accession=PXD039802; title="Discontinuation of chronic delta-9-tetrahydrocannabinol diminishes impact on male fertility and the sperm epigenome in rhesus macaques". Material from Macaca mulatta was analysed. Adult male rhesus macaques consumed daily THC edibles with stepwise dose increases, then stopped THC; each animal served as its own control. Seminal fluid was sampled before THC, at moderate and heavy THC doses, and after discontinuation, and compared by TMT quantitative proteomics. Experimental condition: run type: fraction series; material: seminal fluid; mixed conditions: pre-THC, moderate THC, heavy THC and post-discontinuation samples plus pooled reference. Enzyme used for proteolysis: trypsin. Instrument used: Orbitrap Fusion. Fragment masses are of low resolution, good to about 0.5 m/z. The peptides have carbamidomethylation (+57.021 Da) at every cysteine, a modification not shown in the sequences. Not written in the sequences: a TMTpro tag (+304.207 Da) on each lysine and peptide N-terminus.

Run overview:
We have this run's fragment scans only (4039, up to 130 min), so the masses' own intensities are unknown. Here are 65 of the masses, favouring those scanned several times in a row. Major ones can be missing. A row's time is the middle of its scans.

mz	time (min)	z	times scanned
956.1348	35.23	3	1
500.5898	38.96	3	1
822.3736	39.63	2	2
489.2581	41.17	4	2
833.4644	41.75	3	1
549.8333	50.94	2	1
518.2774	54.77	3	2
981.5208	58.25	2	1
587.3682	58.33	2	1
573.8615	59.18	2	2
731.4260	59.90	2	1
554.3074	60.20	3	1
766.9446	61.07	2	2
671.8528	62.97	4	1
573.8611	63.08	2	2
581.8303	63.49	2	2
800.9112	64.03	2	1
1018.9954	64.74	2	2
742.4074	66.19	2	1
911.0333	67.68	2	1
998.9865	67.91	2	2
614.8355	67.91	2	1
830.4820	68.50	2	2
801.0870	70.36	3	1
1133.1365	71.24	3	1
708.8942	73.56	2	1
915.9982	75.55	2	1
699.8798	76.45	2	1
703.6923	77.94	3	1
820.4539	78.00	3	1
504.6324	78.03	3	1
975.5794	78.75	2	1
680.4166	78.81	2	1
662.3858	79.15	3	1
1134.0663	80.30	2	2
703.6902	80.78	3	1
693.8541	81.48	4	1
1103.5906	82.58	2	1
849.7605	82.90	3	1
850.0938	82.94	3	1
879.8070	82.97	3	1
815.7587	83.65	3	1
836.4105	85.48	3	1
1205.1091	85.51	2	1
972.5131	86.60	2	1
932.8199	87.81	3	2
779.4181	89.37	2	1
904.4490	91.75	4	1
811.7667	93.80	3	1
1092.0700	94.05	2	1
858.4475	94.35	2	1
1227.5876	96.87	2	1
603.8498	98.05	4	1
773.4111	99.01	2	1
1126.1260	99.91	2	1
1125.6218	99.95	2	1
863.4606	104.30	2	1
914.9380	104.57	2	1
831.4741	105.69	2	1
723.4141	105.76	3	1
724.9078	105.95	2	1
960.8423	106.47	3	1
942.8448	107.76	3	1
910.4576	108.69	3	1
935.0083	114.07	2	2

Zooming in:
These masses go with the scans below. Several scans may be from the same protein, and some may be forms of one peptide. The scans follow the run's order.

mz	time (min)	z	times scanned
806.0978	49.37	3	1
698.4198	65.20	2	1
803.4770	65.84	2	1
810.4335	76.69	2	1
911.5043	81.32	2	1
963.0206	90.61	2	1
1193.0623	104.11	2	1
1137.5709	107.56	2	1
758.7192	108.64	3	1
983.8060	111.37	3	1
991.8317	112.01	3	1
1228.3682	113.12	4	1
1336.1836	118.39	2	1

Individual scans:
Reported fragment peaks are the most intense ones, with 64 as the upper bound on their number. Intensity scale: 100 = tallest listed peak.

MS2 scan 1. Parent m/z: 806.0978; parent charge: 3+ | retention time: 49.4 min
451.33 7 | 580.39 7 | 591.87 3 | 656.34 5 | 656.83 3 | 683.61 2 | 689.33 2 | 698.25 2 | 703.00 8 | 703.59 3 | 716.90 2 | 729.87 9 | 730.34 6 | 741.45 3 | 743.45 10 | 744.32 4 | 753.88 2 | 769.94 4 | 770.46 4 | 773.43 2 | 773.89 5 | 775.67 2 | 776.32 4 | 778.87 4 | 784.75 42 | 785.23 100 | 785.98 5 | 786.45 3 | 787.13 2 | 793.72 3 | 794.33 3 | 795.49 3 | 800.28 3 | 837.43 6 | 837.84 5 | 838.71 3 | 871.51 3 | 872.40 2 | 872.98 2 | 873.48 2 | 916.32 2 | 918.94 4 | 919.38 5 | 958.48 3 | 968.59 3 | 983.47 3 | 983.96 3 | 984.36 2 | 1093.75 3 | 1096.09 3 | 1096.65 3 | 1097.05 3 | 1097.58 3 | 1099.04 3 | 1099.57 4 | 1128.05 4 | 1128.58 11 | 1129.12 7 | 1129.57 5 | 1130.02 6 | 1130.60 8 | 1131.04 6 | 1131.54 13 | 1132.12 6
Fragment annotation:
| m/z | ion |
|---|---|
| 451.33 | y1 |
| 580.39 | y2 |
| 743.45 | y3 |
| 871.51 | y5 |
| 958.48 | y6 |
| 729.87 | b7++ |
| 744.32 | y3 iso1 |
Top hit: KGVCEEM[+15.9949]SGAYEK (probable, 90%)

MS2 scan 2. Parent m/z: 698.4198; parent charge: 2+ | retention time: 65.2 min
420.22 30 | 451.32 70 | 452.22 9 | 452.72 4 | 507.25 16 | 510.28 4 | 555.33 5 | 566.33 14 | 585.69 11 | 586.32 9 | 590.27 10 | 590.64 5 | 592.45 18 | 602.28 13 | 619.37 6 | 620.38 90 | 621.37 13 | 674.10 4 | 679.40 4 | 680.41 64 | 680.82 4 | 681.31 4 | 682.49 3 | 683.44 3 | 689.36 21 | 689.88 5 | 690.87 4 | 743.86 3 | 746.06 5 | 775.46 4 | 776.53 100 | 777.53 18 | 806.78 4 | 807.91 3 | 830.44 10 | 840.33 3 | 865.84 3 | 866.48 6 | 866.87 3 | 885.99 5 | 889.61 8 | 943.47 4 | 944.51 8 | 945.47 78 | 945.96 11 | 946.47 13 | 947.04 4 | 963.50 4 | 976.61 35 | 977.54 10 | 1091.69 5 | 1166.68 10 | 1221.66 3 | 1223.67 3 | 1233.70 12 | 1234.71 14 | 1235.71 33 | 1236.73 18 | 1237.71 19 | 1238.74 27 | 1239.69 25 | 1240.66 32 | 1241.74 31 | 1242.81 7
Fragment annotation:
| m/z | ion |
|---|---|
| 451.32 | y1 |
| 566.33 | y2 |
| 679.40 | y3 |
| 776.53 | y4 |
| 889.61 | y5 |
| 976.61 | y6 |
| 420.22 | b1 |
| 507.25 | b2 |
| 620.38 | b3 |
| 830.44 | b5 |
| 945.47 | b6 |
| 602.28 | b3-H2O |
| 592.45 | a3 |
| 452.22 | y1 iso1 |
| 621.37 | b3 iso1 |
| 777.53 | y4 iso1 |
| 977.54 | y6 iso1 |
Top hit: DSLPLDK (secure, 99%)

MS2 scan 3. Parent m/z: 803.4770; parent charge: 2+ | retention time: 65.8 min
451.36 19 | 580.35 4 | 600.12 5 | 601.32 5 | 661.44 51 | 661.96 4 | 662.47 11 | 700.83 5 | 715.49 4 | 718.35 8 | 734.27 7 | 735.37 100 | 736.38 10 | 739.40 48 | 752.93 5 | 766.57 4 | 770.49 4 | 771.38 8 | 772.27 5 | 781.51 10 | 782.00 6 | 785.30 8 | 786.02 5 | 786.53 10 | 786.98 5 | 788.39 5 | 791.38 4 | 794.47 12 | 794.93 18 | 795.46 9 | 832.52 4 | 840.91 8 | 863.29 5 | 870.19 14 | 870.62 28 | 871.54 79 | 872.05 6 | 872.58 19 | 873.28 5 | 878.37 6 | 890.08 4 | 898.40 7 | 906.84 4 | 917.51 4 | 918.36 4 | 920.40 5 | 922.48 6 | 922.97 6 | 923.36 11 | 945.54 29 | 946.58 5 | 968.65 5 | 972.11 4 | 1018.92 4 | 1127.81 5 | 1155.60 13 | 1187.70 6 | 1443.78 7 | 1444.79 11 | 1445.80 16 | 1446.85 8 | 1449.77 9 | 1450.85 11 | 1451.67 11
Fragment annotation:
| m/z | ion |
|---|---|
| 451.36 | y1 |
| 661.44 | y3 |
| 871.54 | y5 |
| 1187.70 | y8 |
| 735.37 | b4 |
| 832.52 | b5 |
| 945.54 | b6 |
| 1155.60 | b8 |
| 968.65 | y6-H2O |
| 718.35 | b4-NH3 |
| 917.51 | a6 |
| 794.47 | p-H2O++ |
| 736.38 | b4 iso1 |
| 946.58 | b6 iso1 |
Top hit: NSNDPLPLK (secure, 98%)

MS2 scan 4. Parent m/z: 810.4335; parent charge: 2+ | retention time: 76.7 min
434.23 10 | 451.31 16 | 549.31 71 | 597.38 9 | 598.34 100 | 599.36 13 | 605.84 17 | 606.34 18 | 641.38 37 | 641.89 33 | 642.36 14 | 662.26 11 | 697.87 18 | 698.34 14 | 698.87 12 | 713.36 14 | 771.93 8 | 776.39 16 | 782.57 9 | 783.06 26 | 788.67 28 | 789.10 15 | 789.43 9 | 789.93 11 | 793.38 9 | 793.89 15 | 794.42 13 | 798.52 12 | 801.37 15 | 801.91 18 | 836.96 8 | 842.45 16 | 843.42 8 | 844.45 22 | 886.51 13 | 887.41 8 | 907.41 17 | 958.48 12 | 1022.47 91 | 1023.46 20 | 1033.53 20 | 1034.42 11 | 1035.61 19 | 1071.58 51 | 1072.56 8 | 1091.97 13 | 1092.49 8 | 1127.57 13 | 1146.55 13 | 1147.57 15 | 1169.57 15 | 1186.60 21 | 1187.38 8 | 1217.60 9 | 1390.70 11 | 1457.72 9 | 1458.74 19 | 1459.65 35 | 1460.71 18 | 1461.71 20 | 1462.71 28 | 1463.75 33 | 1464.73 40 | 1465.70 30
Fragment annotation:
| m/z | ion |
|---|---|
| 451.31 | y1 |
| 598.34 | y2 |
| 713.36 | y3 |
| 844.45 | y4 |
| 958.48 | y5 |
| 1071.58 | y6 |
| 1186.60 | y7 |
| 434.23 | b1 |
| 549.31 | b2 |
| 662.26 | b3 |
| 776.39 | b4 |
| 907.41 | b5 |
| 1022.47 | b6 |
| 1169.57 | b7 |
| 801.37 | p-H2O++ |
| 599.36 | y2 iso1 |
| 1023.46 | b6 iso1 |
| 1072.56 | y6 iso1 |
Top hit: EDLNMDFK (secure, 99%)

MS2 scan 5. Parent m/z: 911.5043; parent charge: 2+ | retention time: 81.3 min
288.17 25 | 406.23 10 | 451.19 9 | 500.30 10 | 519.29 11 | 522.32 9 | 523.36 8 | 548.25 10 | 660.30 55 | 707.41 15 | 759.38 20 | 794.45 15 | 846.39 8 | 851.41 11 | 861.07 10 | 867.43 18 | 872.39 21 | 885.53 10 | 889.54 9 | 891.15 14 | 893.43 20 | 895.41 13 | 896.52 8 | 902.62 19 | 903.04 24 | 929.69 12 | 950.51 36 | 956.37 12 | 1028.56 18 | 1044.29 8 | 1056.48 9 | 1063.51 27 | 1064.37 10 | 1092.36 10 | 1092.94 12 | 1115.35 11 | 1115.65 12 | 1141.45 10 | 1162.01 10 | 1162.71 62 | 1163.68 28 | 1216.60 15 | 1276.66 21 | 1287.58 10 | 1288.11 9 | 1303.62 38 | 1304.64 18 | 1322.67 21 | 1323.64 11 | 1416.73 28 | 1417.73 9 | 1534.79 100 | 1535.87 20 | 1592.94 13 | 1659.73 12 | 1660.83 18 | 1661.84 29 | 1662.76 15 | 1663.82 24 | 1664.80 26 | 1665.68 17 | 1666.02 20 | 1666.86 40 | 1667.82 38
Fragment annotation:
| m/z | ion |
|---|---|
| 288.17 | y2 |
| 500.30 | y4 |
| 660.30 | y5 |
| 759.38 | y6 |
| 872.39 | y7 |
| 1028.56 | y9 |
| 1115.65 | y10 |
| 1216.60 | y11 |
| 1303.62 | y12 |
| 1416.73 | y13 |
| 406.23 | b1 |
| 519.29 | b2 |
| 707.41 | b4 |
| 794.45 | b5 |
| 851.41 | b6 |
| 950.51 | b7 |
| 1063.51 | b8 |
| 1162.71 | b9 |
| 1322.67 | b10 |
| 1534.79 | b12 |
| 902.62 | p-H2O++ |
| 1064.37 | b8 iso1 |
| 1163.68 | b9 iso1 |
| 1323.64 | b10 iso1 |
| 1417.73 | y13 iso1 |
| 1535.87 | b12 iso1 |
Top hit: TLSTSGVLVCPDLR (secure, 99%)

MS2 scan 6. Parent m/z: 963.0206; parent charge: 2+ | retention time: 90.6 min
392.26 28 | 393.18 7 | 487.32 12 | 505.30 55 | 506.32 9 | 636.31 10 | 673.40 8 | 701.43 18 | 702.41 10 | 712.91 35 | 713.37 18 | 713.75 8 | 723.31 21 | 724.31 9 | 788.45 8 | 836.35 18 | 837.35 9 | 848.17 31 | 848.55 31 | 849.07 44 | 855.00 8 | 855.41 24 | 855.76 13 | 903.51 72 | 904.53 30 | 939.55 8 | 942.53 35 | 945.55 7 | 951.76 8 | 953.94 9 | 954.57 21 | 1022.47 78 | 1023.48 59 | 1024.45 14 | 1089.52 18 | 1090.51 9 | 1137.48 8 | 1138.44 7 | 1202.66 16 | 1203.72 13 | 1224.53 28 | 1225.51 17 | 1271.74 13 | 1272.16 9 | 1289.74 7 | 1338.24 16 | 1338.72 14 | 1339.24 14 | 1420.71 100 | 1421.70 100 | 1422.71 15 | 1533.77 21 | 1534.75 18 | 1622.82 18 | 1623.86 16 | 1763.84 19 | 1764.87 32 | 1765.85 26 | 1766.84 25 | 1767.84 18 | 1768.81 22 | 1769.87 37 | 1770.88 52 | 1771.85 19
Fragment annotation:
| m/z | ion |
|---|---|
| 636.31 | y5 |
| 723.31 | y6 |
| 836.35 | y7 |
| 1022.47 | y9 |
| 1137.48 | y10 |
| 1224.53 | y11 |
| 1420.71 | y13 |
| 1533.77 | y14 |
| 392.26 | b1 |
| 505.30 | b2 |
| 701.43 | b4 |
| 788.45 | b5 |
| 903.51 | b6 |
| 1089.52 | b8 |
| 1202.66 | b9 |
| 1289.74 | b10 |
| 1622.82 | b13 |
| 487.32 | b2-H2O |
| 1271.74 | b10-H2O |
| 673.40 | a4 |
| 953.94 | p-H2O++ |
| 393.18 | b1 iso1 |
| 506.32 | b2 iso1 |
| 702.41 | b4 iso1 |
| 724.31 | y6 iso1 |
| 837.35 | y7 iso1 |
| 904.53 | b6 iso1 |
| 1023.48 | y9 iso1 |
| 1090.51 | b8 iso1 |
| 1138.44 | y10 iso1 |
| 1203.72 | b9 iso1 |
| 1225.51 | y11 iso1 |
| 1421.70 | y13 iso1 |
| 1534.75 | y14 iso1 |
| 1623.86 | b13 iso1 |
Top hit: SLPVSDSVLSGFEQR (secure, 99%)

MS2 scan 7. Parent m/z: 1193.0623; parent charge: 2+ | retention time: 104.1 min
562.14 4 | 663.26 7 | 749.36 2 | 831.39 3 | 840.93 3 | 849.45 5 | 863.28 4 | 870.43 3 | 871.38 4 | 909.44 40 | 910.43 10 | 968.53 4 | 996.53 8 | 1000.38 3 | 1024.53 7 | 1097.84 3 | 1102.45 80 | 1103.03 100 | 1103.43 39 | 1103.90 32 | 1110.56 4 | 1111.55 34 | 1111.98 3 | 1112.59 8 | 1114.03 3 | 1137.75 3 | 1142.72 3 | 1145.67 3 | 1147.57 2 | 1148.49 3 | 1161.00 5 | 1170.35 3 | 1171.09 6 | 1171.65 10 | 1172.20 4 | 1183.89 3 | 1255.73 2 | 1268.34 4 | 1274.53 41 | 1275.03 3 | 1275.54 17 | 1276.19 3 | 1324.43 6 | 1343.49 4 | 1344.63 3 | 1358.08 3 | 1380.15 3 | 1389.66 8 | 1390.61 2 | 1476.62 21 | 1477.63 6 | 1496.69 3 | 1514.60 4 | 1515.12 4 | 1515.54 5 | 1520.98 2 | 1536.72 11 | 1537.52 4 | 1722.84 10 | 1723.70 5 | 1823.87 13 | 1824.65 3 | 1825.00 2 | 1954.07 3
Fragment annotation:
| m/z | ion |
|---|---|
| 749.36 | y6 |
| 909.44 | y7 |
| 1024.53 | y8 |
| 1274.53 | y10 |
| 1389.66 | y11 |
| 1536.72 | y12 |
| 1722.84 | y13 |
| 1823.87 | y14 |
| 663.26 | b4 |
| 849.45 | b5 |
| 996.53 | b6 |
| 1111.55 | b7 |
| 1476.62 | b10 |
| 1723.70 | b12 |
| 831.39 | b5-H2O |
| 968.53 | a6 |
| 910.43 | y7 iso1 |
| 1390.61 | y11 iso1 |
| 1477.63 | b10 iso1 |
| 1537.52 | y12 iso1 |
Top hit: GAETWFDSYDCSQFVLR (secure, 99%)

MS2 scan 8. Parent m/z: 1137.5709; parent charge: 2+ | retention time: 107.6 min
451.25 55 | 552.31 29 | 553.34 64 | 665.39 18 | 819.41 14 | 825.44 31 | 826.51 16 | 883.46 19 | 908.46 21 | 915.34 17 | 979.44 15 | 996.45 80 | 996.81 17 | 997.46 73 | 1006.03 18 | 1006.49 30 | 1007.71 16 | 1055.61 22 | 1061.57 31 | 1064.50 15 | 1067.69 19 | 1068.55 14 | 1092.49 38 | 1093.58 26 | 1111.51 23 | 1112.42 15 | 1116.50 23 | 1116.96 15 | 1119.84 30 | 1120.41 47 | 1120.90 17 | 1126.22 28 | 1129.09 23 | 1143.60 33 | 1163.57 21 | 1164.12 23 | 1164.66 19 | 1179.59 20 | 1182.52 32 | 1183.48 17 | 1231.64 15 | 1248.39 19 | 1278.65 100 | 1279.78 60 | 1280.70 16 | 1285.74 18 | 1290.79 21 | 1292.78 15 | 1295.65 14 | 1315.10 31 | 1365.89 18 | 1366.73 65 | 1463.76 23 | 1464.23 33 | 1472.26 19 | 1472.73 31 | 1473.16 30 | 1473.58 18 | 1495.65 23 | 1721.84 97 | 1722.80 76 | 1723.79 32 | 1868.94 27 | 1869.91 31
Fragment annotation:
| m/z | ion |
|---|---|
| 883.46 | y7 |
| 996.45 | y8 |
| 1111.51 | y9 |
| 1182.52 | y10 |
| 1295.65 | y11 |
| 1366.73 | y12 |
| 1495.65 | y13 |
| 1721.84 | y15 |
| 1868.94 | y16 |
| 553.34 | b2 |
| 908.46 | b5 |
| 1092.49 | b7 |
| 1163.57 | b8 |
| 1278.65 | b9 |
| 1064.50 | a7 |
| 979.44 | b6 or y8-NH3 |
| 1093.58 | b7 iso1 |
| 1112.42 | y9 iso1 |
| 1183.48 | y10 iso1 |
| 1279.78 | b9 iso1 |
| 1722.80 | y15 iso1 |
| 1869.91 | y16 iso1 |
Top hit: TFPEEAIADLSVNMYNR (secure, 99%)

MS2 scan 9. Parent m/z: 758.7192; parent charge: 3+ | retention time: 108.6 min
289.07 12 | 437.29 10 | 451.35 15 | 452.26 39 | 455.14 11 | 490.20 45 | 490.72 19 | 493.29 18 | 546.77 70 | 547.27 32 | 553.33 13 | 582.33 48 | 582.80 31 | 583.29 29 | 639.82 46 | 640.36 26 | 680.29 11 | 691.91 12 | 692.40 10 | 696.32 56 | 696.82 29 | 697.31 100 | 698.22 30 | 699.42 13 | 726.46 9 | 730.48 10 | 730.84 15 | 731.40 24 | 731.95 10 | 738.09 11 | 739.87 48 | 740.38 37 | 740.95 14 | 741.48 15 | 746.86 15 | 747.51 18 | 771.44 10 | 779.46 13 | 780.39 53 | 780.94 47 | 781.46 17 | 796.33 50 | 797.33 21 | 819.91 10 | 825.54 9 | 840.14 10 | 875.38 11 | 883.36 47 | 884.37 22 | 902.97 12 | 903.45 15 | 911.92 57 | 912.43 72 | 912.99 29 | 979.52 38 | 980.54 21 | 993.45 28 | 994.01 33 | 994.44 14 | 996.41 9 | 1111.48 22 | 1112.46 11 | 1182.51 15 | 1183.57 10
Same neutral mass as scan 8, at another charge. Recurring here: that scan's b2, y7, y8, y9 and y10.
Fragment annotation:
| m/z | ion |
|---|---|
| 289.07 | y2 |
| 452.26 | y3 |
| 583.29 | y4 |
| 697.31 | y5 |
| 796.33 | y6 |
| 883.36 | y7 |
| 996.41 | y8 |
| 1111.48 | y9 |
| 1182.51 | y10 |
| 553.33 | b2 |
| 779.46 | b4 |
| 979.52 | b6 |
| 582.33 | b8++ |
| 639.82 | b9++ |
| 696.32 | b10++ |
| 739.87 | b11++ |
| 912.43 | b14++ |
| 993.45 | b15++ |
| 680.29 | y5-NH3 |
| 730.84 | b11-H2O++ |
| 780.39 | b12-H2O++ |
| 902.97 | b14-H2O++ |
| 698.22 | y5 iso1 |
| 797.33 | y6 iso1 |
| 884.37 | y7 iso1 |
| 980.54 | b6 iso1 |
| 1112.46 | y9 iso1 |
| 1183.57 | y10 iso1 |
Top hit: TFPEEAIADLSVNMYNR (secure, 99%)

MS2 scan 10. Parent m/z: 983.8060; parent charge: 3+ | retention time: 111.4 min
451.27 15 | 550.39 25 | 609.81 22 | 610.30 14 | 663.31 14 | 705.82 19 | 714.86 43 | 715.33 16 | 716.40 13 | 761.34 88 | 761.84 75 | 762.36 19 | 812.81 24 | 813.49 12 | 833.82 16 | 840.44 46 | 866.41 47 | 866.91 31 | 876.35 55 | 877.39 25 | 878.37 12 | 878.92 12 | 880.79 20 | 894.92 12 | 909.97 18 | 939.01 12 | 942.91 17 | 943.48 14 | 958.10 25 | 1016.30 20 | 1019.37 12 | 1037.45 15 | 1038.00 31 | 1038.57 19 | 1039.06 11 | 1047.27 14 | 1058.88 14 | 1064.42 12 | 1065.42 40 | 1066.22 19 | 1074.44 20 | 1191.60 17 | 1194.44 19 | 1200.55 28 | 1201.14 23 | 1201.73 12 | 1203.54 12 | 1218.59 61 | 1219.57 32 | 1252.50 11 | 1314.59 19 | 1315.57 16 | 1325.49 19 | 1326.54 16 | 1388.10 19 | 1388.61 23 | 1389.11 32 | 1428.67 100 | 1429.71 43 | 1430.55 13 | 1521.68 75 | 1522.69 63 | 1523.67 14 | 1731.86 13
Fragment annotation:
| m/z | ion |
|---|---|
| 550.39 | y4 |
| 1065.42 | y9 |
| 1194.44 | y10 |
| 1325.49 | y11 |
| 1521.68 | y13 |
| 761.34 | y13++ |
| 1731.86 | y15 |
| 866.41 | y15++ |
| 909.97 | y16++ |
| 1037.45 | y19++ |
| 876.35 | b4 |
| 1074.44 | b6 |
| 1218.59 | b8 |
| 609.81 | b8++ |
| 1428.67 | b10 |
| 714.86 | b10++ |
| 812.81 | b12++ |
| 878.92 | b13++ |
| 942.91 | b14++ |
| 1314.59 | b21++ |
| 1388.61 | b22++ |
| 663.31 | y5 or y11++ |
| 1200.55 | b8-H2O or b19++ |
| 877.39 | b4 iso1 |
| 1066.22 | y9 iso1 |
| 1219.57 | b8 iso1 |
| 1326.54 | y11 iso1 |
| 1429.71 | b10 iso1 |
| 1522.69 | y13 iso1 |
Top hit: YTFCPTGSPIPVMEGDDDIEVFR (secure, 99%)

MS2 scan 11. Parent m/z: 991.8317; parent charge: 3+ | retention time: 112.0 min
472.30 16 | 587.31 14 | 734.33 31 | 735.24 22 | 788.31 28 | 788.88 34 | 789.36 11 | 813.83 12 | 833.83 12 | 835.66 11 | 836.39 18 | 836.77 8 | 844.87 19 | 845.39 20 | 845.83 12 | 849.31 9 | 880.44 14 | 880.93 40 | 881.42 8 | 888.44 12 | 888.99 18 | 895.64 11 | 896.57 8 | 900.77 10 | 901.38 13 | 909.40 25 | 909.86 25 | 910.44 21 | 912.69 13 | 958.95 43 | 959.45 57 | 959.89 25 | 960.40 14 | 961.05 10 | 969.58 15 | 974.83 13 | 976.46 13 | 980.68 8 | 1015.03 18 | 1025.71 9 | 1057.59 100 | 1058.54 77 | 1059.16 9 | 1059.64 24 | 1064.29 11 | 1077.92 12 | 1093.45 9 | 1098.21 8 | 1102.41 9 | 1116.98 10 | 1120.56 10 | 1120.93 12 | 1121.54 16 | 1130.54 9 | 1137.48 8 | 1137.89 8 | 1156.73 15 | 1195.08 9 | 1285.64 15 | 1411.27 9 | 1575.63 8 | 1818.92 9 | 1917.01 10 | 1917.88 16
Fragment annotation:
| m/z | ion |
|---|---|
| 472.30 | y4 |
| 587.31 | y5 |
| 734.33 | y6 |
| 1057.59 | y9 |
| 1156.73 | y10 |
| 1285.64 | y11 |
| 1575.63 | b10 |
| 788.31 | b10++ |
| 845.39 | b11++ |
| 909.86 | b12++ |
| 1917.01 | b13 |
| 958.95 | b13++ |
| 1064.29 | b15++ |
| 1120.93 | b16++ |
| 1058.54 | y9 iso1 |
Top hit: QEYSENNENYIEVPLIFDPVTR (probable, 90%)

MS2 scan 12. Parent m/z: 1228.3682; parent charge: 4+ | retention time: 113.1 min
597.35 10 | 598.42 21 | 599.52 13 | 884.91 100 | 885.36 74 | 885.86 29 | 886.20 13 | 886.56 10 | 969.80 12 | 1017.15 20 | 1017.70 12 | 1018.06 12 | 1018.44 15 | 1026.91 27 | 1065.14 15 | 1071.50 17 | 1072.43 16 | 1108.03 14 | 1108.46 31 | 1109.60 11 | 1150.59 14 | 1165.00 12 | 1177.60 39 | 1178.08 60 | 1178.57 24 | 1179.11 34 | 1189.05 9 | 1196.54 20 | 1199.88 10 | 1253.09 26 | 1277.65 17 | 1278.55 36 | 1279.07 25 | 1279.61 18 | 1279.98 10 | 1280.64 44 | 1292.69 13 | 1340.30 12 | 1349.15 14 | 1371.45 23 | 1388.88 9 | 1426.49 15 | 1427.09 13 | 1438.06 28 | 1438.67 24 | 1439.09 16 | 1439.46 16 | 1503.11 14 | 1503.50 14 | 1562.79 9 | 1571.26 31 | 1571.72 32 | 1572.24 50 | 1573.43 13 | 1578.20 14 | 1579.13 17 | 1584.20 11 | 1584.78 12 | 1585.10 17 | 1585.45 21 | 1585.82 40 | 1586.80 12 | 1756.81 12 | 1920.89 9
Fragment annotation:
| m/z | ion |
|---|---|
| 598.42 | y2 |
| 1071.50 | y6 |
| 884.91 | y12++ |
| 1178.08 | y17++ |
| 1503.11 | y35+++ |
| 969.80 | b14++ |
| 1108.46 | b16++ |
| 1278.55 | b19++ |
| 1571.72 | b24++ |
| 1280.64 | b30+++ |
| 1920.89 | b14-NH3 |
Top hit: VTEGPRQEYSENNENYIEVPLIFDPVTREDLNMDFK with an M+1 precursor (outside chance, 35%); or VTEGPRQEYSENN[+0.9840]ENYIEVPLIFDPVTREDLNMDFK (outside chance, 15%); or VTEGPRQEYSEN[+0.9840]NENYIEVPLIFDPVTREDLNMDFK (outside chance, 15%); or VTEGPRQEYSENNEN[+0.9840]YIEVPLIFDPVTREDLNMDFK (outside chance, 10%)
Deamidation and a 13C precursor both add about 1 Da.

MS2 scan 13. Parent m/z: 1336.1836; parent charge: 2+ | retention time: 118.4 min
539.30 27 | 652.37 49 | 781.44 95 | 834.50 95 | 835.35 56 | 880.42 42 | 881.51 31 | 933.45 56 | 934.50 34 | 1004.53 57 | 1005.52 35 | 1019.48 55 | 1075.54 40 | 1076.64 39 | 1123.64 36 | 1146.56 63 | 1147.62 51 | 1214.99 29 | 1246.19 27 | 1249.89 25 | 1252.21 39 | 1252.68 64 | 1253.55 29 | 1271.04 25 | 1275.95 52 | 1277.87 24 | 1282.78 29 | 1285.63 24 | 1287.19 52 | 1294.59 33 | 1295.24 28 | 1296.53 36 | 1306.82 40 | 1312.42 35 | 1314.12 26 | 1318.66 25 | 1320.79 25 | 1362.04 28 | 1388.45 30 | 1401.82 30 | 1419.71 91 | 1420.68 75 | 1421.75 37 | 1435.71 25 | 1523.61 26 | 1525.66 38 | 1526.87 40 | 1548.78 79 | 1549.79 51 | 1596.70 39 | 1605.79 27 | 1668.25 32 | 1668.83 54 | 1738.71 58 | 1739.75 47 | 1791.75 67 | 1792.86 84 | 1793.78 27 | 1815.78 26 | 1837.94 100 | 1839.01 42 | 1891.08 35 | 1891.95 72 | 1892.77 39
Fragment annotation:
| m/z | ion |
|---|---|
| 834.50 | y8 |
| 933.45 | y9 |
| 1004.53 | y10 |
| 1075.54 | y11 |
| 1146.56 | y12 |
| 1275.95 | y13 |
| 1419.71 | y15 |
| 1548.78 | y16 |
| 1791.75 | y18 |
| 1891.08 | y19 |
| 539.30 | b2 |
| 652.37 | b3 |
| 781.44 | b4 |
| 880.42 | b5 |
| 1123.64 | b7 |
| 1252.68 | b8 |
| 1525.66 | b11 |
| 1596.70 | b12 |
| 1738.71 | b14 |
| 1837.94 | b15 |
| 1401.82 | y15-H2O |
| 835.35 | y8 iso1 |
| 934.50 | y9 iso1 |
| 1005.52 | y10 iso1 |
| 1147.62 | y12 iso1 |
| 1253.55 | b8 iso1 |
| 1420.68 | y15 iso1 |
| 1549.79 | y16 iso1 |
| 1739.75 | b14 iso1 |
| 1792.86 | y18 iso1 |
| 1839.01 | b15 iso1 |
Top hit: SFLEVNEEGSEAAAVSGMIAISR (secure, 99%)

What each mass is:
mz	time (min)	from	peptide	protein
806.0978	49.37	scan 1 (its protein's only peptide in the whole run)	KGVCEEM[+15.9949]SGAYEK	AMBP (rests on one peptide)
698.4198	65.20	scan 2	DSLPLDK	Interleukin-1 receptor type 2 (A0A8J8XTE9)
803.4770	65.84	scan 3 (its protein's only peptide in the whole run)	NSNDPLPLK	ATP binding cassette subfamily A member 15 (F7DC57) (rests on one peptide)
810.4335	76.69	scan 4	EDLNMDFK	Interleukin-1 receptor type 2 (A0A8J8XTE9)
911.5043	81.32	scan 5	TLSTSGVLVCPDLR	Interleukin-1 receptor type 2 (A0A8J8XTE9)
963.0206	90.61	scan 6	SLPVSDSVLSGFEQR	C8G
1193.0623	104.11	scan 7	GAETWFDSYDCSQFVLR	CLN5
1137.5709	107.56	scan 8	TFPEEAIADLSVNMYNR	SERPINI1
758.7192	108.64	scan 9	TFPEEAIADLSVNMYNR	SERPINI1
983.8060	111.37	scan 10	YTFCPTGSPIPVMEGDDDIEVFR	CLN5
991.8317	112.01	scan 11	QEYSENNENYIEVPLIFDPVTR	Interleukin-1 receptor type 2 (A0A8J8XTE9)
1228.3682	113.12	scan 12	VTEGPRQEYSENNENYIEVPLIFDPVTREDLNMDFK with an M+1 precursor (only a guess)	Interleukin-1 receptor type 2 (A0A8J8XTE9), if the peptide is right
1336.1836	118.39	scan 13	SFLEVNEEGSEAAAVSGMIAISR	SERPINI1

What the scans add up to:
- Scans 2, 4, 5 and 11: 4 peptides of Interleukin-1 receptor type 2 (EGK_05626, A0A8J8XTE9). These scans cover residues 143-156, 172-178 and 296-325 of its 398 residues. Scan 12 may belong here too.
- Scans 7 and 10: 2 peptides of Bis(monoacylglycero)phosphate synthase CLN5 (CLN5, A0A5F7ZD13). These scans cover residues 94-116 and 241-257 of its 378 residues.
- Scans 8, 9 and 13: 2 peptides of Neuroserpin (SERPINI1, F6V360). These scans cover residues 20-36 and 340-362 of its 410 residues.